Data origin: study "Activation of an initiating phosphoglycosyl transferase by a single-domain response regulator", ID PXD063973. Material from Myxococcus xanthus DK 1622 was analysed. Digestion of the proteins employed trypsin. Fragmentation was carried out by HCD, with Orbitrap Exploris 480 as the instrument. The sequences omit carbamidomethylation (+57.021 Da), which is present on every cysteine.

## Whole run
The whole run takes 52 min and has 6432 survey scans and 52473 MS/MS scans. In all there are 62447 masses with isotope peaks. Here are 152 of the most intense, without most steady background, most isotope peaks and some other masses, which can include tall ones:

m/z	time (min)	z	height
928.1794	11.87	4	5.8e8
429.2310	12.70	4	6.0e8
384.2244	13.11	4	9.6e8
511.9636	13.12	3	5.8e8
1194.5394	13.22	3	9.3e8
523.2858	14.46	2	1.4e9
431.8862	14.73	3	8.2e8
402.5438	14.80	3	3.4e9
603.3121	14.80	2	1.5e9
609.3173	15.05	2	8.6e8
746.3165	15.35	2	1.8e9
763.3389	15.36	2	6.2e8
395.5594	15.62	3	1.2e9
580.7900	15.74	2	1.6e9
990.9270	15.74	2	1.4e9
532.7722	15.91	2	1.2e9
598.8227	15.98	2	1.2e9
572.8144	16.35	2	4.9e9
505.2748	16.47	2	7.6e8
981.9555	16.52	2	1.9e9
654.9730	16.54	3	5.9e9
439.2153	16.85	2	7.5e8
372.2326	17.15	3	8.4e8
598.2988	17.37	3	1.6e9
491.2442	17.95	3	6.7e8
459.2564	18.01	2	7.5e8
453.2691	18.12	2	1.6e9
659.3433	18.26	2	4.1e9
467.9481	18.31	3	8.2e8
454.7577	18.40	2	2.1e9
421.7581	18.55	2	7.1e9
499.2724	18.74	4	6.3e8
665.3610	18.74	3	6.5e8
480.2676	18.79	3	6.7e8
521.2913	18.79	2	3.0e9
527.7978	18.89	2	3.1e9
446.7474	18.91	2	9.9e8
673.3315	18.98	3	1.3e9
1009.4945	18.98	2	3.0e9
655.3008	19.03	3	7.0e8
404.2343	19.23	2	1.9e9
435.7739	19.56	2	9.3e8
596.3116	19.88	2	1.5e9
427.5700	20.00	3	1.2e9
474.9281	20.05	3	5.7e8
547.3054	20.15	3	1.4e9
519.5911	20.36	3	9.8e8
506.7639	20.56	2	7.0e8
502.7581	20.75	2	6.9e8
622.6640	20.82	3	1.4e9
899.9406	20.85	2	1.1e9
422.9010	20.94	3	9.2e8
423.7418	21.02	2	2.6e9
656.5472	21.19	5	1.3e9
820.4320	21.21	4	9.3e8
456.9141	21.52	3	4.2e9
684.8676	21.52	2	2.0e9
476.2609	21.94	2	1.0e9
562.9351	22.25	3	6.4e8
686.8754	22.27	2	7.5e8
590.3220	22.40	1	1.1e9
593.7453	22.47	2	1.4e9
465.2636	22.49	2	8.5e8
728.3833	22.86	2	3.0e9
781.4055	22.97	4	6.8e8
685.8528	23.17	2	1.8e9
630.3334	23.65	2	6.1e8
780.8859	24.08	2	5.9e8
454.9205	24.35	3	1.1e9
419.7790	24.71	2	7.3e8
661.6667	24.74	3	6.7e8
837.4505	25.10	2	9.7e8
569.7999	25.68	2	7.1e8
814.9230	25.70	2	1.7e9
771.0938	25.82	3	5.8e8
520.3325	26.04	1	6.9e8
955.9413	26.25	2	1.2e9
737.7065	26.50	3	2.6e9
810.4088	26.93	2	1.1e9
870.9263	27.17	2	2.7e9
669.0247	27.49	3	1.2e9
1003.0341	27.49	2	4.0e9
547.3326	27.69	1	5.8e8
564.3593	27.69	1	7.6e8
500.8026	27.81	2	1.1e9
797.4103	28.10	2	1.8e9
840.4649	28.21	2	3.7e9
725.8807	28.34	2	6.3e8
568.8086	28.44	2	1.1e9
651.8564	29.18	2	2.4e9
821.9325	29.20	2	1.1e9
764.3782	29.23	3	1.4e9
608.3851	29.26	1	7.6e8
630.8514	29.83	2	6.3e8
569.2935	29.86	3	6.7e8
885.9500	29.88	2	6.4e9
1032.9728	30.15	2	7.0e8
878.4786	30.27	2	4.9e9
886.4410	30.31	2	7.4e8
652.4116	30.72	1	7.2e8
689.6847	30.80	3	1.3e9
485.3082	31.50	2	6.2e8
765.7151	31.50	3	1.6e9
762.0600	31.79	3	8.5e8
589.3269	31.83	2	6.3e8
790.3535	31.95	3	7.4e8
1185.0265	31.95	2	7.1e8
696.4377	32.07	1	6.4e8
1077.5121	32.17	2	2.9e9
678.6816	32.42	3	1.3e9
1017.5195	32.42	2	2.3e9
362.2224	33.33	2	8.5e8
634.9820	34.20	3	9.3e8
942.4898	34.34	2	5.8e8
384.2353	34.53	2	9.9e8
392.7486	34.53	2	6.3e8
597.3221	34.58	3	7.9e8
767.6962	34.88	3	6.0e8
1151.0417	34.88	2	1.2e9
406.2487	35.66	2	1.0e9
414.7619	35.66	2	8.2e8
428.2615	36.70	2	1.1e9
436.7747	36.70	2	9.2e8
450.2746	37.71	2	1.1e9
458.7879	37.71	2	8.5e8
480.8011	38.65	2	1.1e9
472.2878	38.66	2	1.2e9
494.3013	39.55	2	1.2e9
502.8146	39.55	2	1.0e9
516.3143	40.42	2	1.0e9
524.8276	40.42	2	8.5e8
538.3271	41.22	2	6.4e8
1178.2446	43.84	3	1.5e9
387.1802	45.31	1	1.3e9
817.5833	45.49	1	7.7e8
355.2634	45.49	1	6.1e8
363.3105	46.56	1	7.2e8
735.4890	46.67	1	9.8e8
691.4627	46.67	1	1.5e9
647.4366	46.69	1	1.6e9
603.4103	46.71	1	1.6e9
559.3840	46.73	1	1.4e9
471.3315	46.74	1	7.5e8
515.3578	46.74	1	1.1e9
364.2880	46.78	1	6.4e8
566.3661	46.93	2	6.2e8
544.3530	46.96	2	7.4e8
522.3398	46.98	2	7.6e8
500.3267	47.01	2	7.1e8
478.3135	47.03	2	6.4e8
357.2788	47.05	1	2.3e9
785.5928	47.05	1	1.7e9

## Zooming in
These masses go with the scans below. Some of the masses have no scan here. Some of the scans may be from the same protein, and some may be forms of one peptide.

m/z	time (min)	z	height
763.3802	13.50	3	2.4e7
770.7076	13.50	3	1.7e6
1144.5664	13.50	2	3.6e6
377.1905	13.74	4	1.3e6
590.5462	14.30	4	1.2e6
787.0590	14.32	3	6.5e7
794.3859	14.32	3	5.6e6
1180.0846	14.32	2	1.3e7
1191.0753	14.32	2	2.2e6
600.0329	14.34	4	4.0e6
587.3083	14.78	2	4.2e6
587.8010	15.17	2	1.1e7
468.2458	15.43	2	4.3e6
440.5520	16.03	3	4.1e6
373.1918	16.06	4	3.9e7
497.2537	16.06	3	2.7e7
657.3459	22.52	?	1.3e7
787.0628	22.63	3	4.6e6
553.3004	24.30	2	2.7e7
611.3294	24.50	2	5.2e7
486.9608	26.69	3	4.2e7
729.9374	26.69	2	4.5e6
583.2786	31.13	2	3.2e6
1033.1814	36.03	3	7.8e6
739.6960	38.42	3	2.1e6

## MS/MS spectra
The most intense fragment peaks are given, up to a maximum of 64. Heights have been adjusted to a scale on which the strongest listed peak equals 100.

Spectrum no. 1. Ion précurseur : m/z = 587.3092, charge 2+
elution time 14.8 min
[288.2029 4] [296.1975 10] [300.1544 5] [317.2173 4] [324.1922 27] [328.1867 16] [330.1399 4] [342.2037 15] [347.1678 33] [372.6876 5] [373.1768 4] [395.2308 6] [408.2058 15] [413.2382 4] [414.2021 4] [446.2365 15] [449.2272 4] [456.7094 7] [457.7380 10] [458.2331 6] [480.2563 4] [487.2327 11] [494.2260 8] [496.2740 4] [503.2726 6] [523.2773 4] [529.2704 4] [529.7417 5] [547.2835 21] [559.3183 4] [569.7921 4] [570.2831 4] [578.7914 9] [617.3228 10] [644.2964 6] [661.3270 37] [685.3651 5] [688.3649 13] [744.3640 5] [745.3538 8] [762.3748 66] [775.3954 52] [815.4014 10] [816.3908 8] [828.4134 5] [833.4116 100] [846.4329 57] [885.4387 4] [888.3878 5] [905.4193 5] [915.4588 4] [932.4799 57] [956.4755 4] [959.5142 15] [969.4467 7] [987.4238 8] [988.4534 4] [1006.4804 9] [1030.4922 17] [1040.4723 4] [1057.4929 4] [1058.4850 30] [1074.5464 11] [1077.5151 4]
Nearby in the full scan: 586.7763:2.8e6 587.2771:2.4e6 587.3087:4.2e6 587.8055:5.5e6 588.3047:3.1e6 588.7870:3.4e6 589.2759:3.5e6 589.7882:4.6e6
Labelled peaks: 300.1544 = int(DIA), 317.2173 = y3, 328.1867 = b3, 330.1399 = int(SANG), 480.2563 = y10 2+, 503.2726 = y5, 529.2704 = y11-NH3 2+, 578.7914 = precursor-NH3 2+, 617.3228 = y6, 688.3649 = y7, 775.3954 = y8, 828.4134 = y9-H2O, 846.4329 = y9, 959.5142 = y10, 1074.5464 = y11
ID: VDIASANGEAVK, 99%
Source protein: Polyribonucleotide nucleotidyltransferase (pnp, Q1DAM1)

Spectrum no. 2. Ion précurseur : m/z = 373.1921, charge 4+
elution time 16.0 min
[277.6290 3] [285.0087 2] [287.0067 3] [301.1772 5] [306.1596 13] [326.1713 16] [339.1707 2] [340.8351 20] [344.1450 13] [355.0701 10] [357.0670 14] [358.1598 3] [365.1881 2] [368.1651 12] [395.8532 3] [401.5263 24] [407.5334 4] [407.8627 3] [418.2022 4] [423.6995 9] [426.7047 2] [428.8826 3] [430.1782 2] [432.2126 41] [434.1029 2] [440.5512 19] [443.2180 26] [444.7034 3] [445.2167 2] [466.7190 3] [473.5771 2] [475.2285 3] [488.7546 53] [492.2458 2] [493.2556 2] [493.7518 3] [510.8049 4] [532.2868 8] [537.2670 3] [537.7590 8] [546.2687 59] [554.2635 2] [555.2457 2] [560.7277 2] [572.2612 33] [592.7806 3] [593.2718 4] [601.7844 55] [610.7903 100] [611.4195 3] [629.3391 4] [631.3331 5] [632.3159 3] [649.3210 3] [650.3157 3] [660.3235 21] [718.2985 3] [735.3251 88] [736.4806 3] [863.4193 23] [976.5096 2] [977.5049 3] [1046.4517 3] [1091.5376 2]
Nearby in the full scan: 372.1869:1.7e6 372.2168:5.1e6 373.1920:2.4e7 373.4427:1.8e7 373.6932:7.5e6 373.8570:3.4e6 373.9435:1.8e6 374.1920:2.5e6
Labelled peaks: 277.6290 = y4-H2O 2+, 306.1596 = y2, 326.1713 = y7 3+, 344.1450 = int(VED), 358.1598 = int(EDL), 368.1651 = y5 2+, 407.5334 = y9 3+, 423.6995 = y6-NH3 2+, 432.2126 = y6 2+, 440.5512 = y10 3+, 443.2180 = y3, 473.5771 = y11 3+, 488.7546 = y7 2+, 537.2670 = y8-H2O 2+, 537.7590 = y8-NH3 2+, 546.2687 = y8 2+, 572.2612 = y4, 601.7844 = y9-H2O 2+, 610.7903 = y9 2+, 649.3210 = b11-H2O 2+, 660.3235 = y10 2+, 718.2985 = y5-NH3, 735.3251 = y5, 863.4193 = y6, 976.5096 = y7, 1091.5376 = y8
ID: AVVEDLKYEHMR, 99%
Source protein: Polyribonucleotide nucleotidyltransferase (pnp, Q1DAM1)

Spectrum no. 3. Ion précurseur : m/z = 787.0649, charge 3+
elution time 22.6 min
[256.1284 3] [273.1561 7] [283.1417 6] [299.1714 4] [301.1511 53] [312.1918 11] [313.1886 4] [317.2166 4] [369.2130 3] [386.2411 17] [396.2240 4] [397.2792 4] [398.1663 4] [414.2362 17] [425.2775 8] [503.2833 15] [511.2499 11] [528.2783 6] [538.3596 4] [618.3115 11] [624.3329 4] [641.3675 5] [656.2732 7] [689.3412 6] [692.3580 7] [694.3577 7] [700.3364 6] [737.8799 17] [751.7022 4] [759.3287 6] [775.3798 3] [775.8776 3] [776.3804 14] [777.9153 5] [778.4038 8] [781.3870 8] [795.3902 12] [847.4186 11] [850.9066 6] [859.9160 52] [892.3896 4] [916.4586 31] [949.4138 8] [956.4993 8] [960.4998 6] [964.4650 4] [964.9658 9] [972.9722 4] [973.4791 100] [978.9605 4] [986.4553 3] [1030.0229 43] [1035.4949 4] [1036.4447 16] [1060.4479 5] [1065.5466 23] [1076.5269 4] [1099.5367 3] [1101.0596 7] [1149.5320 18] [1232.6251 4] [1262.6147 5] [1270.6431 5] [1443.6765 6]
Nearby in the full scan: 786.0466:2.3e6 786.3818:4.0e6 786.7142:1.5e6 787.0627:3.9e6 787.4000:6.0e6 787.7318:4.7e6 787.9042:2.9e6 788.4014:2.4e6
Labelled peaks: 273.1561 = a4, 283.1417 = b4-H2O, 299.1714 = int(AIN), 301.1511 = b4, 313.1886 = int(GAAI), 317.2166 = y3, 386.2411 = a5, 396.2240 = b5-H2O, 414.2362 = b5, 503.2833 = y5, 511.2499 = b6-NH3, 528.2783 = b6, 618.3115 = y6, 624.3329 = b7-NH3, 641.3675 = b7, 689.3412 = y7, 694.3577 = y14 2+, 737.8799 = y15 2+, 776.3804 = y8, 781.3870 = precursor-NH3 3+, 795.3902 = y16 2+, 847.4186 = y9, 850.9066 = y17-H2O 2+, 859.9160 = y17 2+, 916.4586 = y18 2+, 960.4998 = y10, 964.4650 = y19-H2O 2+, 964.9658 = y19-NH3 2+, 973.4791 = y19 2+, 1030.0229 = y20 2+, 1065.5466 = y21 2+, 1101.0596 = y22 2+
ID: TGAAINIEDSGRVDIASAN(deam)GEAVK, 99%
Source protein: Polyribonucleotide nucleotidyltransferase (pnp, Q1DAM1)

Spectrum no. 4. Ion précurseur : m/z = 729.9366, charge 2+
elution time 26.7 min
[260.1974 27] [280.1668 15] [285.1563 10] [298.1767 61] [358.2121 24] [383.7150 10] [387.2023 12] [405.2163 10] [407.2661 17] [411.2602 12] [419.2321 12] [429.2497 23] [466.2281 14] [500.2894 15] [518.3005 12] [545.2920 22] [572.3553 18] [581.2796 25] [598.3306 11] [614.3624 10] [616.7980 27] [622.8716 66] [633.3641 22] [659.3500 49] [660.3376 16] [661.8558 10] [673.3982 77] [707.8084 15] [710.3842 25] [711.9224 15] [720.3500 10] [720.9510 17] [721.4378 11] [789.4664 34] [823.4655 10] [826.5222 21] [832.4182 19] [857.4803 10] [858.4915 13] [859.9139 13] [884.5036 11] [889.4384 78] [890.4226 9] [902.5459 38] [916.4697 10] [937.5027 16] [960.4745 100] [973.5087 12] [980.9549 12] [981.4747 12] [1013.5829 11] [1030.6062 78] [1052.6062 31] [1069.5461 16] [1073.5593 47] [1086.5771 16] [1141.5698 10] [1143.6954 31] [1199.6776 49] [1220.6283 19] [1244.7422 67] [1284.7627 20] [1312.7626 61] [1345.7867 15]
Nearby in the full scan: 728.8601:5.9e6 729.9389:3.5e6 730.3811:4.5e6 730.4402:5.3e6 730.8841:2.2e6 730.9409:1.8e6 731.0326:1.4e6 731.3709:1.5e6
Labelled peaks: 260.1974 = y2, 298.1767 = b3-H2O, 407.2661 = y3, 411.2602 = b4-H2O, 518.3005 = y4-H2O, 572.3553 = y9 2+, 614.3624 = y10-NH3 2+, 622.8716 = y10 2+, 633.3641 = y5, 673.3982 = y11 2+, 721.4378 = precursor-NH3 2+, 789.4664 = y6, 826.5222 = b7, 902.5459 = y7, 1013.5829 = y8-NH3, 1030.6062 = y8, 1052.6062 = b9, 1143.6954 = y9, 1199.6776 = b10, 1244.7422 = y10, 1284.7627 = a11, 1312.7626 = b11, 1345.7867 = y11
ID: ITTIQIRPEFIK, 99%
Source protein: Polyribonucleotide nucleotidyltransferase (pnp, Q1DAM1)
Another precursor seems to contribute: AAPFIAGTAALEDGR, 2+, precursor 730.38. Ions: 387.2023 = b4, 500.2894 = b5, 832.4182 = y8, 889.4384 = y9, 960.4745 = y10, 1073.5593 = y11, 1220.6283 = y12

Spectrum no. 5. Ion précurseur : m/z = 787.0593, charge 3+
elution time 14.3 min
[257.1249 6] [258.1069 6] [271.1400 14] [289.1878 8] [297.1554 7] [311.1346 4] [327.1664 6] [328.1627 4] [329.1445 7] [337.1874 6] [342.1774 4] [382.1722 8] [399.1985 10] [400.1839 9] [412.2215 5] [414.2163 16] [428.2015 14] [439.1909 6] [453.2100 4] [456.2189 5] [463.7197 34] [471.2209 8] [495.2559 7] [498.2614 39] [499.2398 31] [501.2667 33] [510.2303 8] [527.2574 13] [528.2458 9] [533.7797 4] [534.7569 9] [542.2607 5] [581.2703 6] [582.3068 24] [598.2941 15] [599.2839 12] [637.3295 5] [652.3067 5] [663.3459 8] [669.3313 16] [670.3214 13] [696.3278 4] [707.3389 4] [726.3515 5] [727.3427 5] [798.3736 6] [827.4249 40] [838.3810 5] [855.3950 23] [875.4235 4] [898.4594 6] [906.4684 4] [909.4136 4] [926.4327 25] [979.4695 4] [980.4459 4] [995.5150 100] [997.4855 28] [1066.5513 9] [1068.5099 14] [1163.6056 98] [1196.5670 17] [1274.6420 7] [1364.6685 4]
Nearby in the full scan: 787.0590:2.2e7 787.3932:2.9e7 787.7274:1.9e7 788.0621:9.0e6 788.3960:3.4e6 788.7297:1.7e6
Labelled peaks: 257.1249 = int(QQ), 258.1069 = int(AGE), 271.1400 = b3, 289.1878 = y3, 297.1554 = int(AQP), 327.1664 = int(PTQ), 328.1627 = int(AQQ), 329.1445 = int(AAGE), 337.1874 = int(PAPA), 342.1774 = int(AAAQ), 382.1722 = b4-NH3, 399.1985 = b4, 412.2215 = int(PDAK), 414.2163 = y8 2+, 439.1909 = b5-NH3, 456.2189 = b5, 495.2559 = int(PAPTQ), 498.2614 = y10 2+, 501.2667 = y5, 510.2303 = b6-NH3, 527.2574 = b6, 533.7797 = y11 2+, 581.2703 = b7-NH3, 582.3068 = y12 2+, 598.2941 = b7, 637.3295 = y13-H2O 2+, 652.3067 = b8-NH3, 669.3313 = b8, 726.3515 = b9, 827.4249 = y8, 855.3950 = b10, 898.4594 = y9, 909.4136 = b11-NH3, 926.4327 = b11, 980.4459 = b12-NH3, 995.5150 = y10, 1066.5513 = y11, 1068.5099 = b13, 1163.6056 = y12, 1196.5670 = b14, 1274.6420 = y13-NH3
ID: AAQQGAAAGEAAAQPAPAPTQPDAKA, 99%
Source protein: Polyribonucleotide nucleotidyltransferase (pnp, Q1DAM1)

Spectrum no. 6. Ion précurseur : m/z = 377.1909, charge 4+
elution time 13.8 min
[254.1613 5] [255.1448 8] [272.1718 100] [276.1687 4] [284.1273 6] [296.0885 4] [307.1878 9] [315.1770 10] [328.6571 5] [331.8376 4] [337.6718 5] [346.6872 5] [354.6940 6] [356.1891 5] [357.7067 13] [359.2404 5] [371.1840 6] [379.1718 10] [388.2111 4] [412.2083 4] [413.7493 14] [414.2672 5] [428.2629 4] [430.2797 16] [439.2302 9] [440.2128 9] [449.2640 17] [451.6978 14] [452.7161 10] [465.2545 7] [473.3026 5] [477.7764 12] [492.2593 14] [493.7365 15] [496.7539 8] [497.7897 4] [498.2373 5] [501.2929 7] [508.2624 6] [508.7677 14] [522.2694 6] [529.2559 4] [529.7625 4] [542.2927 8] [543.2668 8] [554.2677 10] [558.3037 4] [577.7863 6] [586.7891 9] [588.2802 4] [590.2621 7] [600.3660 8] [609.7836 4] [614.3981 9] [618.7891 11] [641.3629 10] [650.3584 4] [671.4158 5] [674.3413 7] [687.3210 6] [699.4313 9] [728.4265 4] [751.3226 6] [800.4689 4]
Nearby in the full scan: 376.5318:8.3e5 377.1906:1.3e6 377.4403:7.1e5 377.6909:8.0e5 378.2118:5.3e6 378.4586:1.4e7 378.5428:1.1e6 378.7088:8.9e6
Against scan 2, this peptide measures about 16.00 Da heavier. Moved by the same mass, divided by the ion's charge: scan 2's y5 to 751.3226, y6 2+ to 440.2128, y7 2+ to 496.7539, y8 2+ to 554.2677, y9 2+ to 618.7891.
Labelled peaks: 440.2128 = y6 2+, 496.7539 = y7 2+, 522.2694 = y8-CH4SO 2+, 554.2677 = y8 2+, 586.7891 = y9-CH4SO 2+, 609.7836 = y9-H2O 2+, 618.7891 = y9 2+, 687.3210 = y5-CH4SO, 751.3226 = y5
ID: AVVEDLKYEHM(ox)R, 90%
Source protein: Polyribonucleotide nucleotidyltransferase (pnp, Q1DAM1)

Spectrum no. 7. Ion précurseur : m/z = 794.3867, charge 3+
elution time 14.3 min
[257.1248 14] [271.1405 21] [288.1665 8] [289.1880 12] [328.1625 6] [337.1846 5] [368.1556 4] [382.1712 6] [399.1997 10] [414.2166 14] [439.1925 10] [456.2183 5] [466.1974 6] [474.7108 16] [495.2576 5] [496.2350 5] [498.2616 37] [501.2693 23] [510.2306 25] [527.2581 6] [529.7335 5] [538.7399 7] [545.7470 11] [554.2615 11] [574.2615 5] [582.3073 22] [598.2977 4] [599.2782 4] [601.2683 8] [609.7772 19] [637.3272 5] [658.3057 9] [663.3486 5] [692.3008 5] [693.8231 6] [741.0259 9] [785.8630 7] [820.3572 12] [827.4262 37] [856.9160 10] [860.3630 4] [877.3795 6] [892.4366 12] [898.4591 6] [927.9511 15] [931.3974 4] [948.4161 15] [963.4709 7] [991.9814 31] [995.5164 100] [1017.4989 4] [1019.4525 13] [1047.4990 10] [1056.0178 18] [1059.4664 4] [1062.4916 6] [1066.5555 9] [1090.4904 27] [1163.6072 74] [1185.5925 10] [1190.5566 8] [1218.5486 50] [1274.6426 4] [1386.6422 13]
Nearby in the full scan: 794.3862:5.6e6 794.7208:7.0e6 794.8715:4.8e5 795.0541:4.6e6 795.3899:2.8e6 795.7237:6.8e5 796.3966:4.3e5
Compared with scan 5, this peptide measures about 21.98 Da heavier. The peaks in common include scan 5's y8, y8 2+, y9, y10, y10 2+, y11, y12 and y12 2+. Moved by the same mass: that scan's b10 to 877.3795, b11 to 948.4161, b13 to 1090.4904, b14 to 1218.5486.
Labelled peaks: 257.1248 = int(QQ), 271.1405 = b3, 289.1880 = y3, 328.1625 = int(AQQ), 337.1846 = int(PAPA), 382.1712 = b4-NH3, 399.1997 = b4, 414.2166 = y8 2+, 439.1925 = b5-NH3, 456.2183 = b5, 495.2576 = int(PAPTQ), 498.2616 = y10 2+, 501.2693 = y5, 510.2306 = b6-NH3, 527.2581 = b6, 582.3073 = y12 2+, 598.2977 = b7, 637.3272 = y13-H2O 2+, 827.4262 = y8, 856.9160 = y18 2+, 877.3795 = b10, 892.4366 = y19 2+, 898.4591 = y9, 927.9511 = y20 2+, 931.3974 = b11-NH3, 948.4161 = b11, 963.4709 = y21 2+, 991.9814 = y22 2+, 995.5164 = y10, 1019.4525 = b12, 1047.4990 = y23-NH3 2+, 1056.0178 = y23 2+, 1062.4916 = a13, 1066.5555 = y11, 1090.4904 = b13, 1163.6072 = y12, 1190.5566 = a14, 1218.5486 = b14, 1274.6426 = y13-NH3, 1386.6422 = b16
ID: AAQQGAAAGEAAAQPAPAPTQPDAKA plus a sodium ion in place of a proton (+21.982 Da), site not determined, 90%
Source protein: Polyribonucleotide nucleotidyltransferase (pnp, Q1DAM1)

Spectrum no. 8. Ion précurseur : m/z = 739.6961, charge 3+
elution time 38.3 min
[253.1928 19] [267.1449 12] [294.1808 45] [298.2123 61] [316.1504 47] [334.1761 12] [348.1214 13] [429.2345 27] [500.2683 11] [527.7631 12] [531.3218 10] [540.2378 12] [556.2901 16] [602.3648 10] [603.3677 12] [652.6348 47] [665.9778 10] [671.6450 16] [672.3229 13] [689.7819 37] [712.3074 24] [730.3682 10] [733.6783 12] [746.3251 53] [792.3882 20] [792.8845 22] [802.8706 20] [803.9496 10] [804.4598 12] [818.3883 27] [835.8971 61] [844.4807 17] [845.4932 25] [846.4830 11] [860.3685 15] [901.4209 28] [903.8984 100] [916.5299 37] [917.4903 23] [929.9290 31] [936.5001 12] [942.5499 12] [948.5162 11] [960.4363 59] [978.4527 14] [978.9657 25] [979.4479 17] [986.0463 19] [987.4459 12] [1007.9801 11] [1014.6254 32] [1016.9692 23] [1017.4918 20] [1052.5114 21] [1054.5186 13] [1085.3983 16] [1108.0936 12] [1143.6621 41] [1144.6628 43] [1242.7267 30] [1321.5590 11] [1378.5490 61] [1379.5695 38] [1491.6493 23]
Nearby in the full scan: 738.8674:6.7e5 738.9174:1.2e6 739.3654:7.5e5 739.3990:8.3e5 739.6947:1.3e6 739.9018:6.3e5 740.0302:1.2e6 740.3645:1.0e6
Labelled peaks: 294.1808 = y2, 298.2123 = b3, 316.1504 = int(LSD), 429.2345 = int(ILSD), 689.7819 = y12 2+, 712.3074 = y6, 733.6783 = precursor-H2O 3+, 746.3251 = y13 2+, 802.8706 = y14 2+, 860.3685 = y15 2+, 903.8984 = y16 2+, 960.4363 = y17 2+, 1007.9801 = y18-H2O 2+, 1016.9692 = y18 2+, 1052.5114 = y19 2+, 1321.5590 = y11, 1378.5490 = y12, 1491.6493 = y13
ID: IAILSDILGDEDHLGDMDFK, 99%
Source protein: Polyribonucleotide nucleotidyltransferase (pnp, Q1DAM1)

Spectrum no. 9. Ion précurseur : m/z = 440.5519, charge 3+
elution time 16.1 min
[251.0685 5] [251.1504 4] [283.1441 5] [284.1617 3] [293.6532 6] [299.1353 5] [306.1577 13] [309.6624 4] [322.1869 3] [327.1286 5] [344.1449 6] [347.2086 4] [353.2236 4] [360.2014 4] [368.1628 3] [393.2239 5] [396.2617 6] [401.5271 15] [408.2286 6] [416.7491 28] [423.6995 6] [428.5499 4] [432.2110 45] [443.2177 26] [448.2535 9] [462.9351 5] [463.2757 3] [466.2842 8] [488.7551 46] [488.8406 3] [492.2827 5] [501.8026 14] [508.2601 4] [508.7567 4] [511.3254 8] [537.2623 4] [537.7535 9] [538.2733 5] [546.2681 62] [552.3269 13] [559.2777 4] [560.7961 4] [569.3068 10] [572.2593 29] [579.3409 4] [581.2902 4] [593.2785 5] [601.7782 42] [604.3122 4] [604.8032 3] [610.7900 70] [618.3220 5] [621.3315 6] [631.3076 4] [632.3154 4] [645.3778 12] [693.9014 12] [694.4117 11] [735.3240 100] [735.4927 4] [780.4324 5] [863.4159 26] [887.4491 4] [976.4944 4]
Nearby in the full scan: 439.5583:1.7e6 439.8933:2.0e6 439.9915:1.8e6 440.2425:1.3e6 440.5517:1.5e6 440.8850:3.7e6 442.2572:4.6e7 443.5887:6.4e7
Against scan 2, the neutral mass is about 170.11 Da lighter. Recurring here: that scan's y5, y5 2+, y6, y6 2+, y7, y7 2+, y8 2+ and y9 2+.
Labelled peaks: 284.1617 = b5-H2O 2+, 306.1577 = y2, 344.1449 = b3, 368.1628 = y5 2+, 423.6995 = y6-NH3 2+, 432.2110 = y6 2+, 443.2177 = y3, 488.7551 = y7 2+, 537.2623 = y8-H2O 2+, 537.7535 = y8-NH3 2+, 546.2681 = y8 2+, 572.2593 = y4, 601.7782 = y9-H2O 2+, 610.7900 = y9 2+, 735.3240 = y5, 863.4159 = y6, 976.4944 = y7
ID: VEDLKYEHMR, 99%
Source protein: Polyribonucleotide nucleotidyltransferase (pnp, Q1DAM1)

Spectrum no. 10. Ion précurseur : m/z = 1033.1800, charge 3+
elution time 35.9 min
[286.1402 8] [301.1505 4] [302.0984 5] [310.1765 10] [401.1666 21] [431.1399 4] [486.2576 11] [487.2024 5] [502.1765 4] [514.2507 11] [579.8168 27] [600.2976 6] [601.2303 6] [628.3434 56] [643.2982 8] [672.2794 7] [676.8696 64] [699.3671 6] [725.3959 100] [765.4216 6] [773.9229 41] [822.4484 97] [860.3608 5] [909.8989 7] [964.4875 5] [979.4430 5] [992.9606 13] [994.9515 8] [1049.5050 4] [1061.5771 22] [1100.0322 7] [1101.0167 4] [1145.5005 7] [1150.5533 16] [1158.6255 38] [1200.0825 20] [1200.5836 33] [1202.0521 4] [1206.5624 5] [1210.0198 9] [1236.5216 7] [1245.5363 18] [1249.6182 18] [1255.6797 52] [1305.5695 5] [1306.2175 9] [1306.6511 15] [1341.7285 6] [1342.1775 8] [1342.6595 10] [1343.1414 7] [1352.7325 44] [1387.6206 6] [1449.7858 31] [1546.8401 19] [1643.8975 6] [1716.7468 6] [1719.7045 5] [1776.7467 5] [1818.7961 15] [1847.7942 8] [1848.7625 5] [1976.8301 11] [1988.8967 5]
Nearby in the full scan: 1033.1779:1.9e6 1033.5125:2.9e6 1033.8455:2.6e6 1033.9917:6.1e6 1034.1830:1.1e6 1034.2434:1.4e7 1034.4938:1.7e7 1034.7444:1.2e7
Labelled peaks: 600.2976 = b6, 699.3671 = b7, 992.9606 = y18 2+, 1049.5050 = y19 2+, 1100.0322 = y20 2+, 1150.5533 = y21 2+, 1200.0825 = y22 2+, 1200.5836 = y22 2+ M+1, 1249.6182 = y23 2+
ID: GETQALVVTTLGTSDDEQRLEMLGGMAFK, 60%
Source protein: Polyribonucleotide nucleotidyltransferase (pnp, Q1DAM1), if the peptide is right
Another precursor seems to contribute: GLDDIEMDDVDMDRVVGLDGEEAPPPPPPPAQGITAFTR, 4+, precursor 1033.99. Ions: 286.1402 = b3, 401.1666 = b4, 514.2507 = b5, 643.2982 = b6, 765.4216 = y7, 1061.5771 = y10, 1158.6255 = y11, 1255.6797 = y12, 1352.7325 = y13, 1449.7858 = y14, 1546.8401 = y15, 1643.8975 = y16, 1818.7961 = b16, 1988.8967 = b18

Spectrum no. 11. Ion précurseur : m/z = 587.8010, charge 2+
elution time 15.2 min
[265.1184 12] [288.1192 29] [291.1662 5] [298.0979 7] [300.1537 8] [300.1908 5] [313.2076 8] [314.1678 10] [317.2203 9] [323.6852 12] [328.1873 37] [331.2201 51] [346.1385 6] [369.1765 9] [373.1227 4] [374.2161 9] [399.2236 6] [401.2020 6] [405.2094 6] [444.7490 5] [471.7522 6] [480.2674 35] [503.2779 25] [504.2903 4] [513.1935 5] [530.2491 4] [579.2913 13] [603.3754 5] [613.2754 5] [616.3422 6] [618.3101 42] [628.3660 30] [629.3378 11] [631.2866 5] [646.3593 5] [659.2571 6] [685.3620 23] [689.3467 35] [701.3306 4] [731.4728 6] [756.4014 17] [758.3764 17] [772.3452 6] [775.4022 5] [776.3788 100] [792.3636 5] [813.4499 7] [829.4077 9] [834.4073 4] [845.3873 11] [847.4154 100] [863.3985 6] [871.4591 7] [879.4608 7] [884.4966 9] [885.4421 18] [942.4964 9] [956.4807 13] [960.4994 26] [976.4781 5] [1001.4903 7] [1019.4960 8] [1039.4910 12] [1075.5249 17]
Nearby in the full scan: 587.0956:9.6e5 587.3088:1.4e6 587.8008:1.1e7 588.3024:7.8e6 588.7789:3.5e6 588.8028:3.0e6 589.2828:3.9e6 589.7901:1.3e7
Relative to scan 1, the neutral mass is about 0.98 Da heavier. The peaks in common include scan 1's b3, y3 and y5. Shifted by that mass: that scan's y6 to 618.3101, y7 to 689.3467, y8 to 776.3788, y9 to 847.4154, y10 to 960.4994.
Labelled peaks: 300.1537 = int(DIA), 300.1908 = a3, 317.2203 = y3, 328.1873 = b3, 399.2236 = b4, 471.7522 = y10-H2O 2+, 503.2779 = y5, 579.2913 = precursor-NH3 2+, 618.3101 = y6, 689.3467 = y7, 776.3788 = y8, 829.4077 = y9-H2O, 847.4154 = y9, 942.4964 = y10-H2O, 960.4994 = y10, 1075.5249 = y11
ID: VDIASAN(deam)GEAVK, 99%
Source protein: Polyribonucleotide nucleotidyltransferase (pnp, Q1DAM1)

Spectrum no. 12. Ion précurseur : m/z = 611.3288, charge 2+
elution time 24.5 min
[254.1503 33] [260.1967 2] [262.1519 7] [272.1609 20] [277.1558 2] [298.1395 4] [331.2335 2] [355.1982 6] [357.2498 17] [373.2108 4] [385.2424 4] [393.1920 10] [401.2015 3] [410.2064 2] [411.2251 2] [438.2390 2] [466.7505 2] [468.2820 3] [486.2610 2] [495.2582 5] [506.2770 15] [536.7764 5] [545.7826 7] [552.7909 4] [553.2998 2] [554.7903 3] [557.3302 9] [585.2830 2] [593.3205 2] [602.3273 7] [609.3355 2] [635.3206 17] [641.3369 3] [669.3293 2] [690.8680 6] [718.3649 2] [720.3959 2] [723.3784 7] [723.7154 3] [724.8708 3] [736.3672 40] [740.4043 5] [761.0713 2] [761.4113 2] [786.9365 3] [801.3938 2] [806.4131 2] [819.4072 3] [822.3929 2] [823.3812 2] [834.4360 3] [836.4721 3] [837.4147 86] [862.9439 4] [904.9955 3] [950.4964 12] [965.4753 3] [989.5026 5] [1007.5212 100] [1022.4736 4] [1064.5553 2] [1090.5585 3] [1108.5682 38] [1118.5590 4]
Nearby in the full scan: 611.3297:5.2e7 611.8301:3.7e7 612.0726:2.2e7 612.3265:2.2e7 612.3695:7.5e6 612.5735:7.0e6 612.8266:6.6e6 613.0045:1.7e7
Labelled peaks: 254.1503 = b3-H2O, 262.1519 = y2, 272.1609 = b3, 357.2498 = a4, 373.2108 = int(TGLT), 385.2424 = b4, 393.1920 = y3, 410.2064 = y7-H2O 2+, 466.7505 = y8-H2O 2+, 468.2820 = b5-H2O, 495.2582 = y9-H2O 2+, 506.2770 = y4, 545.7826 = y10-H2O 2+, 554.7903 = y10 2+, 602.3273 = precursor-H2O 2+, 635.3206 = y5, 736.3672 = y6, 819.4072 = y7-H2O, 837.4147 = y7, 950.4964 = y8, 989.5026 = y9-H2O, 1007.5212 = y9, 1090.5585 = y10-H2O, 1108.5682 = y10
ID: ITGLTTEIMSR, 99%
Source protein: Polyribonucleotide nucleotidyltransferase (pnp, Q1DAM1)
Another precursor seems to contribute: YLTEEHVGRPVVVMNYPEAIK, 4+, precursor 611.82. Ions: 260.1967 = y2, 277.1558 = b2, 331.2335 = y3, 557.3302 = y5, 720.3959 = y6, 834.4360 = y7, 965.4753 = y8

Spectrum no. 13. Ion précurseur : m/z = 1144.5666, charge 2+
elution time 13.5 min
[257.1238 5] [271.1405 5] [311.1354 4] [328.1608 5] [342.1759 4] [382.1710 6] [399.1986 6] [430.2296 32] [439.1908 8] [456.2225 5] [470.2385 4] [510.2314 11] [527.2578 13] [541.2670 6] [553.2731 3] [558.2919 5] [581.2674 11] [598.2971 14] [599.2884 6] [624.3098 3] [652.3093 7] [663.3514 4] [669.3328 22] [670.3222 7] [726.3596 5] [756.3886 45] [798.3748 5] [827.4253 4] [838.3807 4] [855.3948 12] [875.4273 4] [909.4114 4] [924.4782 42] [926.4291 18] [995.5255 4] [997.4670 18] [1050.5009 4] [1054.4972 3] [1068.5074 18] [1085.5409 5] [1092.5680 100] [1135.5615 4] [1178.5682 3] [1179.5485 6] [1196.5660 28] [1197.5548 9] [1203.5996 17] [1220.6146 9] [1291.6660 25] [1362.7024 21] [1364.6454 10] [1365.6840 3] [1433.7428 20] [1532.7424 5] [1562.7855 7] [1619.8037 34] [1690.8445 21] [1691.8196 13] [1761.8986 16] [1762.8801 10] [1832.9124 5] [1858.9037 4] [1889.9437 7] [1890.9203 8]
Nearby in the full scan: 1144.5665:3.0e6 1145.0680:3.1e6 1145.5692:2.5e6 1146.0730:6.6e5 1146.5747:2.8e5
Relative to scan 5, the neutral mass is about 71.04 Da lighter. Recurring here: scan 5's b6, b7, b8, b9, b10, b11, b13 and b14. Shifted by that mass: that scan's y5 to 430.2296 (y4 here), y8 to 756.3886 (y7 here), y9 to 827.4253 (y8 here), y10 to 924.4782 (y9 here), y11 to 995.5255 (y10 here).
Labelled peaks: 257.1238 = int(QQ), 271.1405 = b3, 328.1608 = int(AQQ), 342.1759 = int(AAAQ), 382.1710 = b4-NH3, 399.1986 = b4, 430.2296 = y4, 439.1908 = b5-NH3, 456.2225 = b5, 510.2314 = b6-NH3, 527.2578 = b6, 541.2670 = y5-NH3, 558.2919 = y5, 581.2674 = b7-NH3, 598.2971 = b7, 652.3093 = b8-NH3, 669.3328 = b8, 726.3596 = b9, 756.3886 = y7, 827.4253 = y8, 855.3948 = b10, 909.4114 = b11-NH3, 924.4782 = y9, 926.4291 = b11, 995.5255 = y10, 997.4670 = b12, 1050.5009 = b13-H2O, 1068.5074 = b13, 1092.5680 = y11, 1135.5615 = precursor-H2O 2+, 1179.5485 = b14-NH3, 1196.5660 = b14, 1203.5996 = y12-NH3, 1291.6660 = y13, 1362.7024 = y14, 1364.6454 = b16, 1433.7428 = y15, 1532.7424 = b18, 1562.7855 = y16, 1619.8037 = y17, 1690.8445 = y18, 1832.9124 = y20, 1858.9037 = b21, 1889.9437 = y21
ID: AAQQGAAAGEAAAQPAPAPTQPDAK, 99%
Source protein: Polyribonucleotide nucleotidyltransferase (pnp, Q1DAM1)

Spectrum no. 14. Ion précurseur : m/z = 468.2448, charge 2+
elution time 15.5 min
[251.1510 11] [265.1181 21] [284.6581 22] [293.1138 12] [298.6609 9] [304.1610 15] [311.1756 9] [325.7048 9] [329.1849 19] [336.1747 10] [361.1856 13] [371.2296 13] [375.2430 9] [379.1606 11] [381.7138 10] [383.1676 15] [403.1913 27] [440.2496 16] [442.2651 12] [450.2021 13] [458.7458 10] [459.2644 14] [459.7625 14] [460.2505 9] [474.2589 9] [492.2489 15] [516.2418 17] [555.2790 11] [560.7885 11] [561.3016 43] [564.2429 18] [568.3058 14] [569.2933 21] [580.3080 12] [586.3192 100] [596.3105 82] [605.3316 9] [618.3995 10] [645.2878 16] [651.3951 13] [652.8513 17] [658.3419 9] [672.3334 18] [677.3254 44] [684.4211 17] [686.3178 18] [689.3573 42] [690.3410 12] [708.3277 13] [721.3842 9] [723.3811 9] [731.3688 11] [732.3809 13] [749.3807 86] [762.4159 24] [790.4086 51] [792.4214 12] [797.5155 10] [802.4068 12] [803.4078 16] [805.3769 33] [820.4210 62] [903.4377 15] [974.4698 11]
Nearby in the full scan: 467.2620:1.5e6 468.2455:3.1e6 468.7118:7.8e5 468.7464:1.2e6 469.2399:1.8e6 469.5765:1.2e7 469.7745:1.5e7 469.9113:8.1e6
Labelled peaks: 284.6581 = b5-H2O 2+, 329.1849 = int(ISQ), 371.2296 = b3, 379.1606 = int(SQY), 440.2496 = b4-H2O, 492.2489 = int(ISQY), 568.3058 = b5-H2O, 569.2933 = b5-NH3, 586.3192 = b5, 721.3842 = a6, 731.3688 = b6-H2O, 749.3807 = b6, 792.4214 = a7, 802.4068 = b7-H2O, 803.4078 = b7-NH3, 820.4210 = b7
ID: KEISQYAP, 90%
Source protein: Polyribonucleotide nucleotidyltransferase (pnp, Q1DAM1)

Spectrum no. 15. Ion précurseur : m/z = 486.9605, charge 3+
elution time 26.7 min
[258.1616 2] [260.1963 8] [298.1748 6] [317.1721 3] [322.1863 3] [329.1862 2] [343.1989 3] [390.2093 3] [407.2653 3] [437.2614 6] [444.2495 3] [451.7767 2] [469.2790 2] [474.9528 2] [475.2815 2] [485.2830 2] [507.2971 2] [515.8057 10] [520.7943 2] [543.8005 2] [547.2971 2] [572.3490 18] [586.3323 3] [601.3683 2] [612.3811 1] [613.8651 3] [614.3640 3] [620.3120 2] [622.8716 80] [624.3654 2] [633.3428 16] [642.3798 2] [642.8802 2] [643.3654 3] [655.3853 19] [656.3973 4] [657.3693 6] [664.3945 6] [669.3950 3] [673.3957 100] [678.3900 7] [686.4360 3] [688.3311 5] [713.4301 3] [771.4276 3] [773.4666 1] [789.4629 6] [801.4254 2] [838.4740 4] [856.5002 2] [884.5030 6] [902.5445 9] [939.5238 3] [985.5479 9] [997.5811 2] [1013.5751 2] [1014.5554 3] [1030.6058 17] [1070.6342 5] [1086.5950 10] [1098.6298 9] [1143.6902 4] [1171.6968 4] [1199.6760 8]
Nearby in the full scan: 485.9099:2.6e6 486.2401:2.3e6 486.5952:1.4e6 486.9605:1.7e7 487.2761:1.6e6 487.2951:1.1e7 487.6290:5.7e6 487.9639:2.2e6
Same neutral mass as scan 4, in a different charge state and at about the same time. Shared peaks include scan 4's y3, y6, y7, y8, y9, y9 2+, y10 2+ and y11 2+.
Labelled peaks: 260.1963 = y2, 298.1748 = b3-H2O, 343.1989 = int(TIQ), 407.2653 = y3, 451.7767 = y7 2+, 507.2971 = y8-NH3 2+, 515.8057 = y8 2+, 572.3490 = y9 2+, 613.8651 = y10-H2O 2+, 614.3640 = y10-NH3 2+, 622.8716 = y10 2+, 664.3945 = y11-H2O 2+, 673.3957 = y11 2+, 789.4629 = y6, 902.5445 = y7, 1013.5751 = y8-NH3, 1030.6058 = y8, 1143.6902 = y9, 1199.6760 = b10
ID: ITTIQIRPEFIK, 99%
Source protein: Polyribonucleotide nucleotidyltransferase (pnp, Q1DAM1)

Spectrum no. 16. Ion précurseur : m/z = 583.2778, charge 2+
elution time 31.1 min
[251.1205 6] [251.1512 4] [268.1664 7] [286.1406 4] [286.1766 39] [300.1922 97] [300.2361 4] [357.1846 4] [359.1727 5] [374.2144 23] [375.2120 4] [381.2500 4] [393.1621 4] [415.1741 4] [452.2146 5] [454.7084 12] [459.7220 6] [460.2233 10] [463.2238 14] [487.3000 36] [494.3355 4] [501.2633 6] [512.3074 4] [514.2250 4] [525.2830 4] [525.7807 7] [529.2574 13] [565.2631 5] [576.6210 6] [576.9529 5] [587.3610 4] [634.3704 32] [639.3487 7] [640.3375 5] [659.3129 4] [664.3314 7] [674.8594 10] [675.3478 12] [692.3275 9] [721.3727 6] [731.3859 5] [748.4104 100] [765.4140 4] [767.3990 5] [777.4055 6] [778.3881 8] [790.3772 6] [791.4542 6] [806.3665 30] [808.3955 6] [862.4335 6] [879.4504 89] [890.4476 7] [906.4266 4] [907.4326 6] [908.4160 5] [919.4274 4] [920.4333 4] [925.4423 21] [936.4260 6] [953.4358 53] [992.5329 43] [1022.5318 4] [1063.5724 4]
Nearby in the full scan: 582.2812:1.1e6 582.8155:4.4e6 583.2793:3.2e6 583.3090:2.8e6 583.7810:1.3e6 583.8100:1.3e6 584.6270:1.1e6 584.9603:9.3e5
Labelled peaks: 251.1205 = a2, 501.2633 = a4, 529.2574 = b4, 664.3314 = a5, 692.3275 = b5, 806.3665 = b6, 925.4423 = a7, 953.4358 = b7
ID: FMLHYNFPP, 55%
Source protein: Polyribonucleotide nucleotidyltransferase (pnp, Q1DAM1), if the peptide is right

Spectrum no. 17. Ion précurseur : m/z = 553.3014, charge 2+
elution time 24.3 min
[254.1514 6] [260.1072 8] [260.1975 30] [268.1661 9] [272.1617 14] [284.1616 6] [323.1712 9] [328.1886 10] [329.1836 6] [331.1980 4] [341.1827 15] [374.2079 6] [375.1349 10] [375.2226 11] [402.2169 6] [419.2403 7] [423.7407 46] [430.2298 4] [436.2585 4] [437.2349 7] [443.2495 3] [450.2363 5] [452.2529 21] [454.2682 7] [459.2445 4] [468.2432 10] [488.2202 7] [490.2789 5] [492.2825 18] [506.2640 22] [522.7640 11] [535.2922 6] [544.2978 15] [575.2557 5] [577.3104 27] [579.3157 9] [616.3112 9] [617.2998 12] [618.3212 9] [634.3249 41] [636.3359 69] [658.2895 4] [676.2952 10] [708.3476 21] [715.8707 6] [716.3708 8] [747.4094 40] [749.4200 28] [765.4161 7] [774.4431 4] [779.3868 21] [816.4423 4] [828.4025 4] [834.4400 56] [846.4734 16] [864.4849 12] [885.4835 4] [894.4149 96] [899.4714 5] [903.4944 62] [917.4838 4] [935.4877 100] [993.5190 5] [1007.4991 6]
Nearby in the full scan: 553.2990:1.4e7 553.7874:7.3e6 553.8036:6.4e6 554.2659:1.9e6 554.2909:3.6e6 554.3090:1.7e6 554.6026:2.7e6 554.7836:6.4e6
Labelled peaks: 254.1514 = b3-H2O, 260.1975 = y2, 272.1617 = b3, 329.1836 = int(SIQ), 341.1827 = b4-H2O, 374.2079 = y6 2+, 375.1349 = int(QMD), 375.2226 = y3, 430.2298 = int(TSIQ), 454.2682 = b5-H2O, 459.2445 = y8-H2O 2+, 468.2432 = y8 2+, 488.2202 = int(IQMD), 506.2640 = y4, 544.2978 = precursor-H2O 2+, 616.3112 = y5-H2O, 617.2998 = y5-NH3, 634.3249 = y5, 747.4094 = y6, 834.4400 = y7, 917.4838 = y8-H2O, 935.4877 = y8
ID: GITSIQMDIK, 99%
Source protein: Polyribonucleotide nucleotidyltransferase (pnp, Q1DAM1)

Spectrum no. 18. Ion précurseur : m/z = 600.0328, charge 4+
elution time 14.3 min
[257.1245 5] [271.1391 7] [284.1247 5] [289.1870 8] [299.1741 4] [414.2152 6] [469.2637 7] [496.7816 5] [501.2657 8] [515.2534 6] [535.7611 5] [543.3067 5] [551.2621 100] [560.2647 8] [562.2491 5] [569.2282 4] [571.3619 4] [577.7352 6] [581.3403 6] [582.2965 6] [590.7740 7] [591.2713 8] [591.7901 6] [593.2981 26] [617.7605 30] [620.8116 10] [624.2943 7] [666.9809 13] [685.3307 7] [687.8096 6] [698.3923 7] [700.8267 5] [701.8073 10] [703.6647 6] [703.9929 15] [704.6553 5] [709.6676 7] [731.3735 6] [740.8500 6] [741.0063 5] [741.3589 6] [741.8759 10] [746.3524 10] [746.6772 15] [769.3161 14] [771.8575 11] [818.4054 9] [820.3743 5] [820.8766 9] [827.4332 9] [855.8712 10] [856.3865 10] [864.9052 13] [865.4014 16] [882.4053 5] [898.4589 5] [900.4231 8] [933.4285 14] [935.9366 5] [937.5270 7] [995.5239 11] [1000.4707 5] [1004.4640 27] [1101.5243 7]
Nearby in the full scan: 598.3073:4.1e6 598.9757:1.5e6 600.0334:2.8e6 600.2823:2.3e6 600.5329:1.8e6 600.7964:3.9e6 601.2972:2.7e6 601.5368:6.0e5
Labelled peaks: no ion series assigned
ID: none found

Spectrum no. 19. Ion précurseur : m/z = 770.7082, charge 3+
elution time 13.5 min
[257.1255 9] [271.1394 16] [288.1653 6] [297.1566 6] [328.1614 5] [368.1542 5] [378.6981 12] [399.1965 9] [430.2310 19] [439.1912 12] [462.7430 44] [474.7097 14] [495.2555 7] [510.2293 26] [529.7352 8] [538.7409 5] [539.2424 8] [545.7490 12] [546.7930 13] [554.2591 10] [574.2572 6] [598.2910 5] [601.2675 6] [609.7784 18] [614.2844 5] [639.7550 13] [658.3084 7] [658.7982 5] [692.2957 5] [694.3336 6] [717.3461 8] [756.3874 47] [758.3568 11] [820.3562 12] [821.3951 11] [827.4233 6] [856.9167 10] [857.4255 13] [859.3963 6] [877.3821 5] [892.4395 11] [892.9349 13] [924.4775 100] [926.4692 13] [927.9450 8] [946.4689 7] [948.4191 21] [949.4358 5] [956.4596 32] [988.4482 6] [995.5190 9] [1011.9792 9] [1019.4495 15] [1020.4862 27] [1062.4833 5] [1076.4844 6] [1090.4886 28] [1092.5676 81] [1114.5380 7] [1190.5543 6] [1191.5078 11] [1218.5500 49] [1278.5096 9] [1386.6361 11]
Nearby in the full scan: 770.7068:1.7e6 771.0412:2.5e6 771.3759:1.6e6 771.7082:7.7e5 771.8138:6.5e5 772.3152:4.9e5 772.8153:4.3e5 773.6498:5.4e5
Compared with scan 13, the neutral mass is about 21.98 Da heavier. The peaks in common include scan 13's b4, b7, y4, y7, y8, y9, y10 and y11. Shifted by that mass: scan 13's b10 to 877.3821, b11 to 948.4191, b12 to 1019.4495, b13 to 1090.4886, b14 to 1218.5500.
Labelled peaks: 257.1255 = int(QQ), 271.1394 = b3, 297.1566 = int(AQP), 328.1614 = int(AQQ), 378.6981 = y7 2+, 399.1965 = b4, 430.2310 = y4, 439.1912 = b5-NH3, 462.7430 = y9 2+, 495.2555 = int(PAPTQ), 510.2293 = b6-NH3, 539.2424 = int(PTQPD), 546.7930 = y11 2+, 598.2910 = b7, 756.3874 = y7, 821.3951 = y17 2+, 827.4233 = y8, 856.9167 = y18 2+, 857.4255 = y18 2+ M+1, 877.3821 = b10, 892.4395 = y19 2+, 892.9349 = y19 2+ M+1, 924.4775 = y9, 927.9450 = y20 2+, 948.4191 = b11, 956.4596 = y21 2+, 995.5190 = y10, 1011.9792 = y22-NH3 2+, 1019.4495 = b12, 1020.4862 = y22 2+, 1090.4886 = b13, 1092.5676 = y11, 1190.5543 = a14, 1218.5500 = b14, 1386.6361 = b16
ID: AAQQGAAAGEAAAQPAPAPTQPDAK with a sodium ion in place of a proton (+21.982 Da) (unlocalised), 90%
Source protein: Polyribonucleotide nucleotidyltransferase (pnp, Q1DAM1)

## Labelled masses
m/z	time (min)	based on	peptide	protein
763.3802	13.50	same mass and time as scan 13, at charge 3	AAQQGAAAGEAAAQPAPAPTQPDAK	pnp
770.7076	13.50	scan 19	AAQQGAAAGEAAAQPAPAPTQPDAK with a sodium ion in place of a proton (+21.982 Da); the site is not settled	pnp
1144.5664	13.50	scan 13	AAQQGAAAGEAAAQPAPAPTQPDAK	pnp
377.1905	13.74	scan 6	AVVEDLKYEHM(ox)R	pnp
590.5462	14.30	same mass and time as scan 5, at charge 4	AAQQGAAAGEAAAQPAPAPTQPDAKA	pnp
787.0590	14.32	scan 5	AAQQGAAAGEAAAQPAPAPTQPDAKA	pnp
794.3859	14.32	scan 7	AAQQGAAAGEAAAQPAPAPTQPDAKA with a sodium ion in place of a proton (+21.982 Da); the site is not settled	pnp
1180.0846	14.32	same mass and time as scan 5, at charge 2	AAQQGAAAGEAAAQPAPAPTQPDAKA	pnp
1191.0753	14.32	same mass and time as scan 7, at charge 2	AAQQGAAAGEAAAQPAPAPTQPDAKA with a sodium ion in place of a proton (+21.982 Da); the site is not settled	pnp
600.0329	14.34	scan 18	unassigned	-
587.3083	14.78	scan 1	VDIASANGEAVK	pnp
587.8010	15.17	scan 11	VDIASAN(deam)GEAVK	pnp
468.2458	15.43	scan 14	KEISQYAP	pnp
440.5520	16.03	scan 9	VEDLKYEHMR	pnp
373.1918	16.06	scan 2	AVVEDLKYEHMR	pnp
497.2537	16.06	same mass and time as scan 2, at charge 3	AVVEDLKYEHMR	pnp
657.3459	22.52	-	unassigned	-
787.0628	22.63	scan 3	TGAAINIEDSGRVDIASAN(deam)GEAVK	pnp
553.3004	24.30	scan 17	GITSIQMDIK	pnp
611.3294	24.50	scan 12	ITGLTTEIMSR	pnp
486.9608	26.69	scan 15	ITTIQIRPEFIK	pnp
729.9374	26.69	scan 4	ITTIQIRPEFIK	pnp
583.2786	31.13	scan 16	FMLHYNFPP (uncertain)	pnp, if the peptide is right
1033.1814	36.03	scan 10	GETQALVVTTLGTSDDEQRLEMLGGMAFK (uncertain)	pnp, if the peptide is right
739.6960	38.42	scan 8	IAILSDILGDEDHLGDMDFK	pnp

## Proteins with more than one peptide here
- Scans 1, 2, 3, 4, 5, 6, 7, 8, 9, 11, 12, 13, 14, 15, 17 and 19: 11 peptides of Polyribonucleotide nucleotidyltransferase (pnp, Q1DAM1). These scans cover residues 296-307, 475-494, 501-521, 546-553, 555-566, 583-606 and 697-722 of its 722 residues. Scans 10 and 16 may belong here too.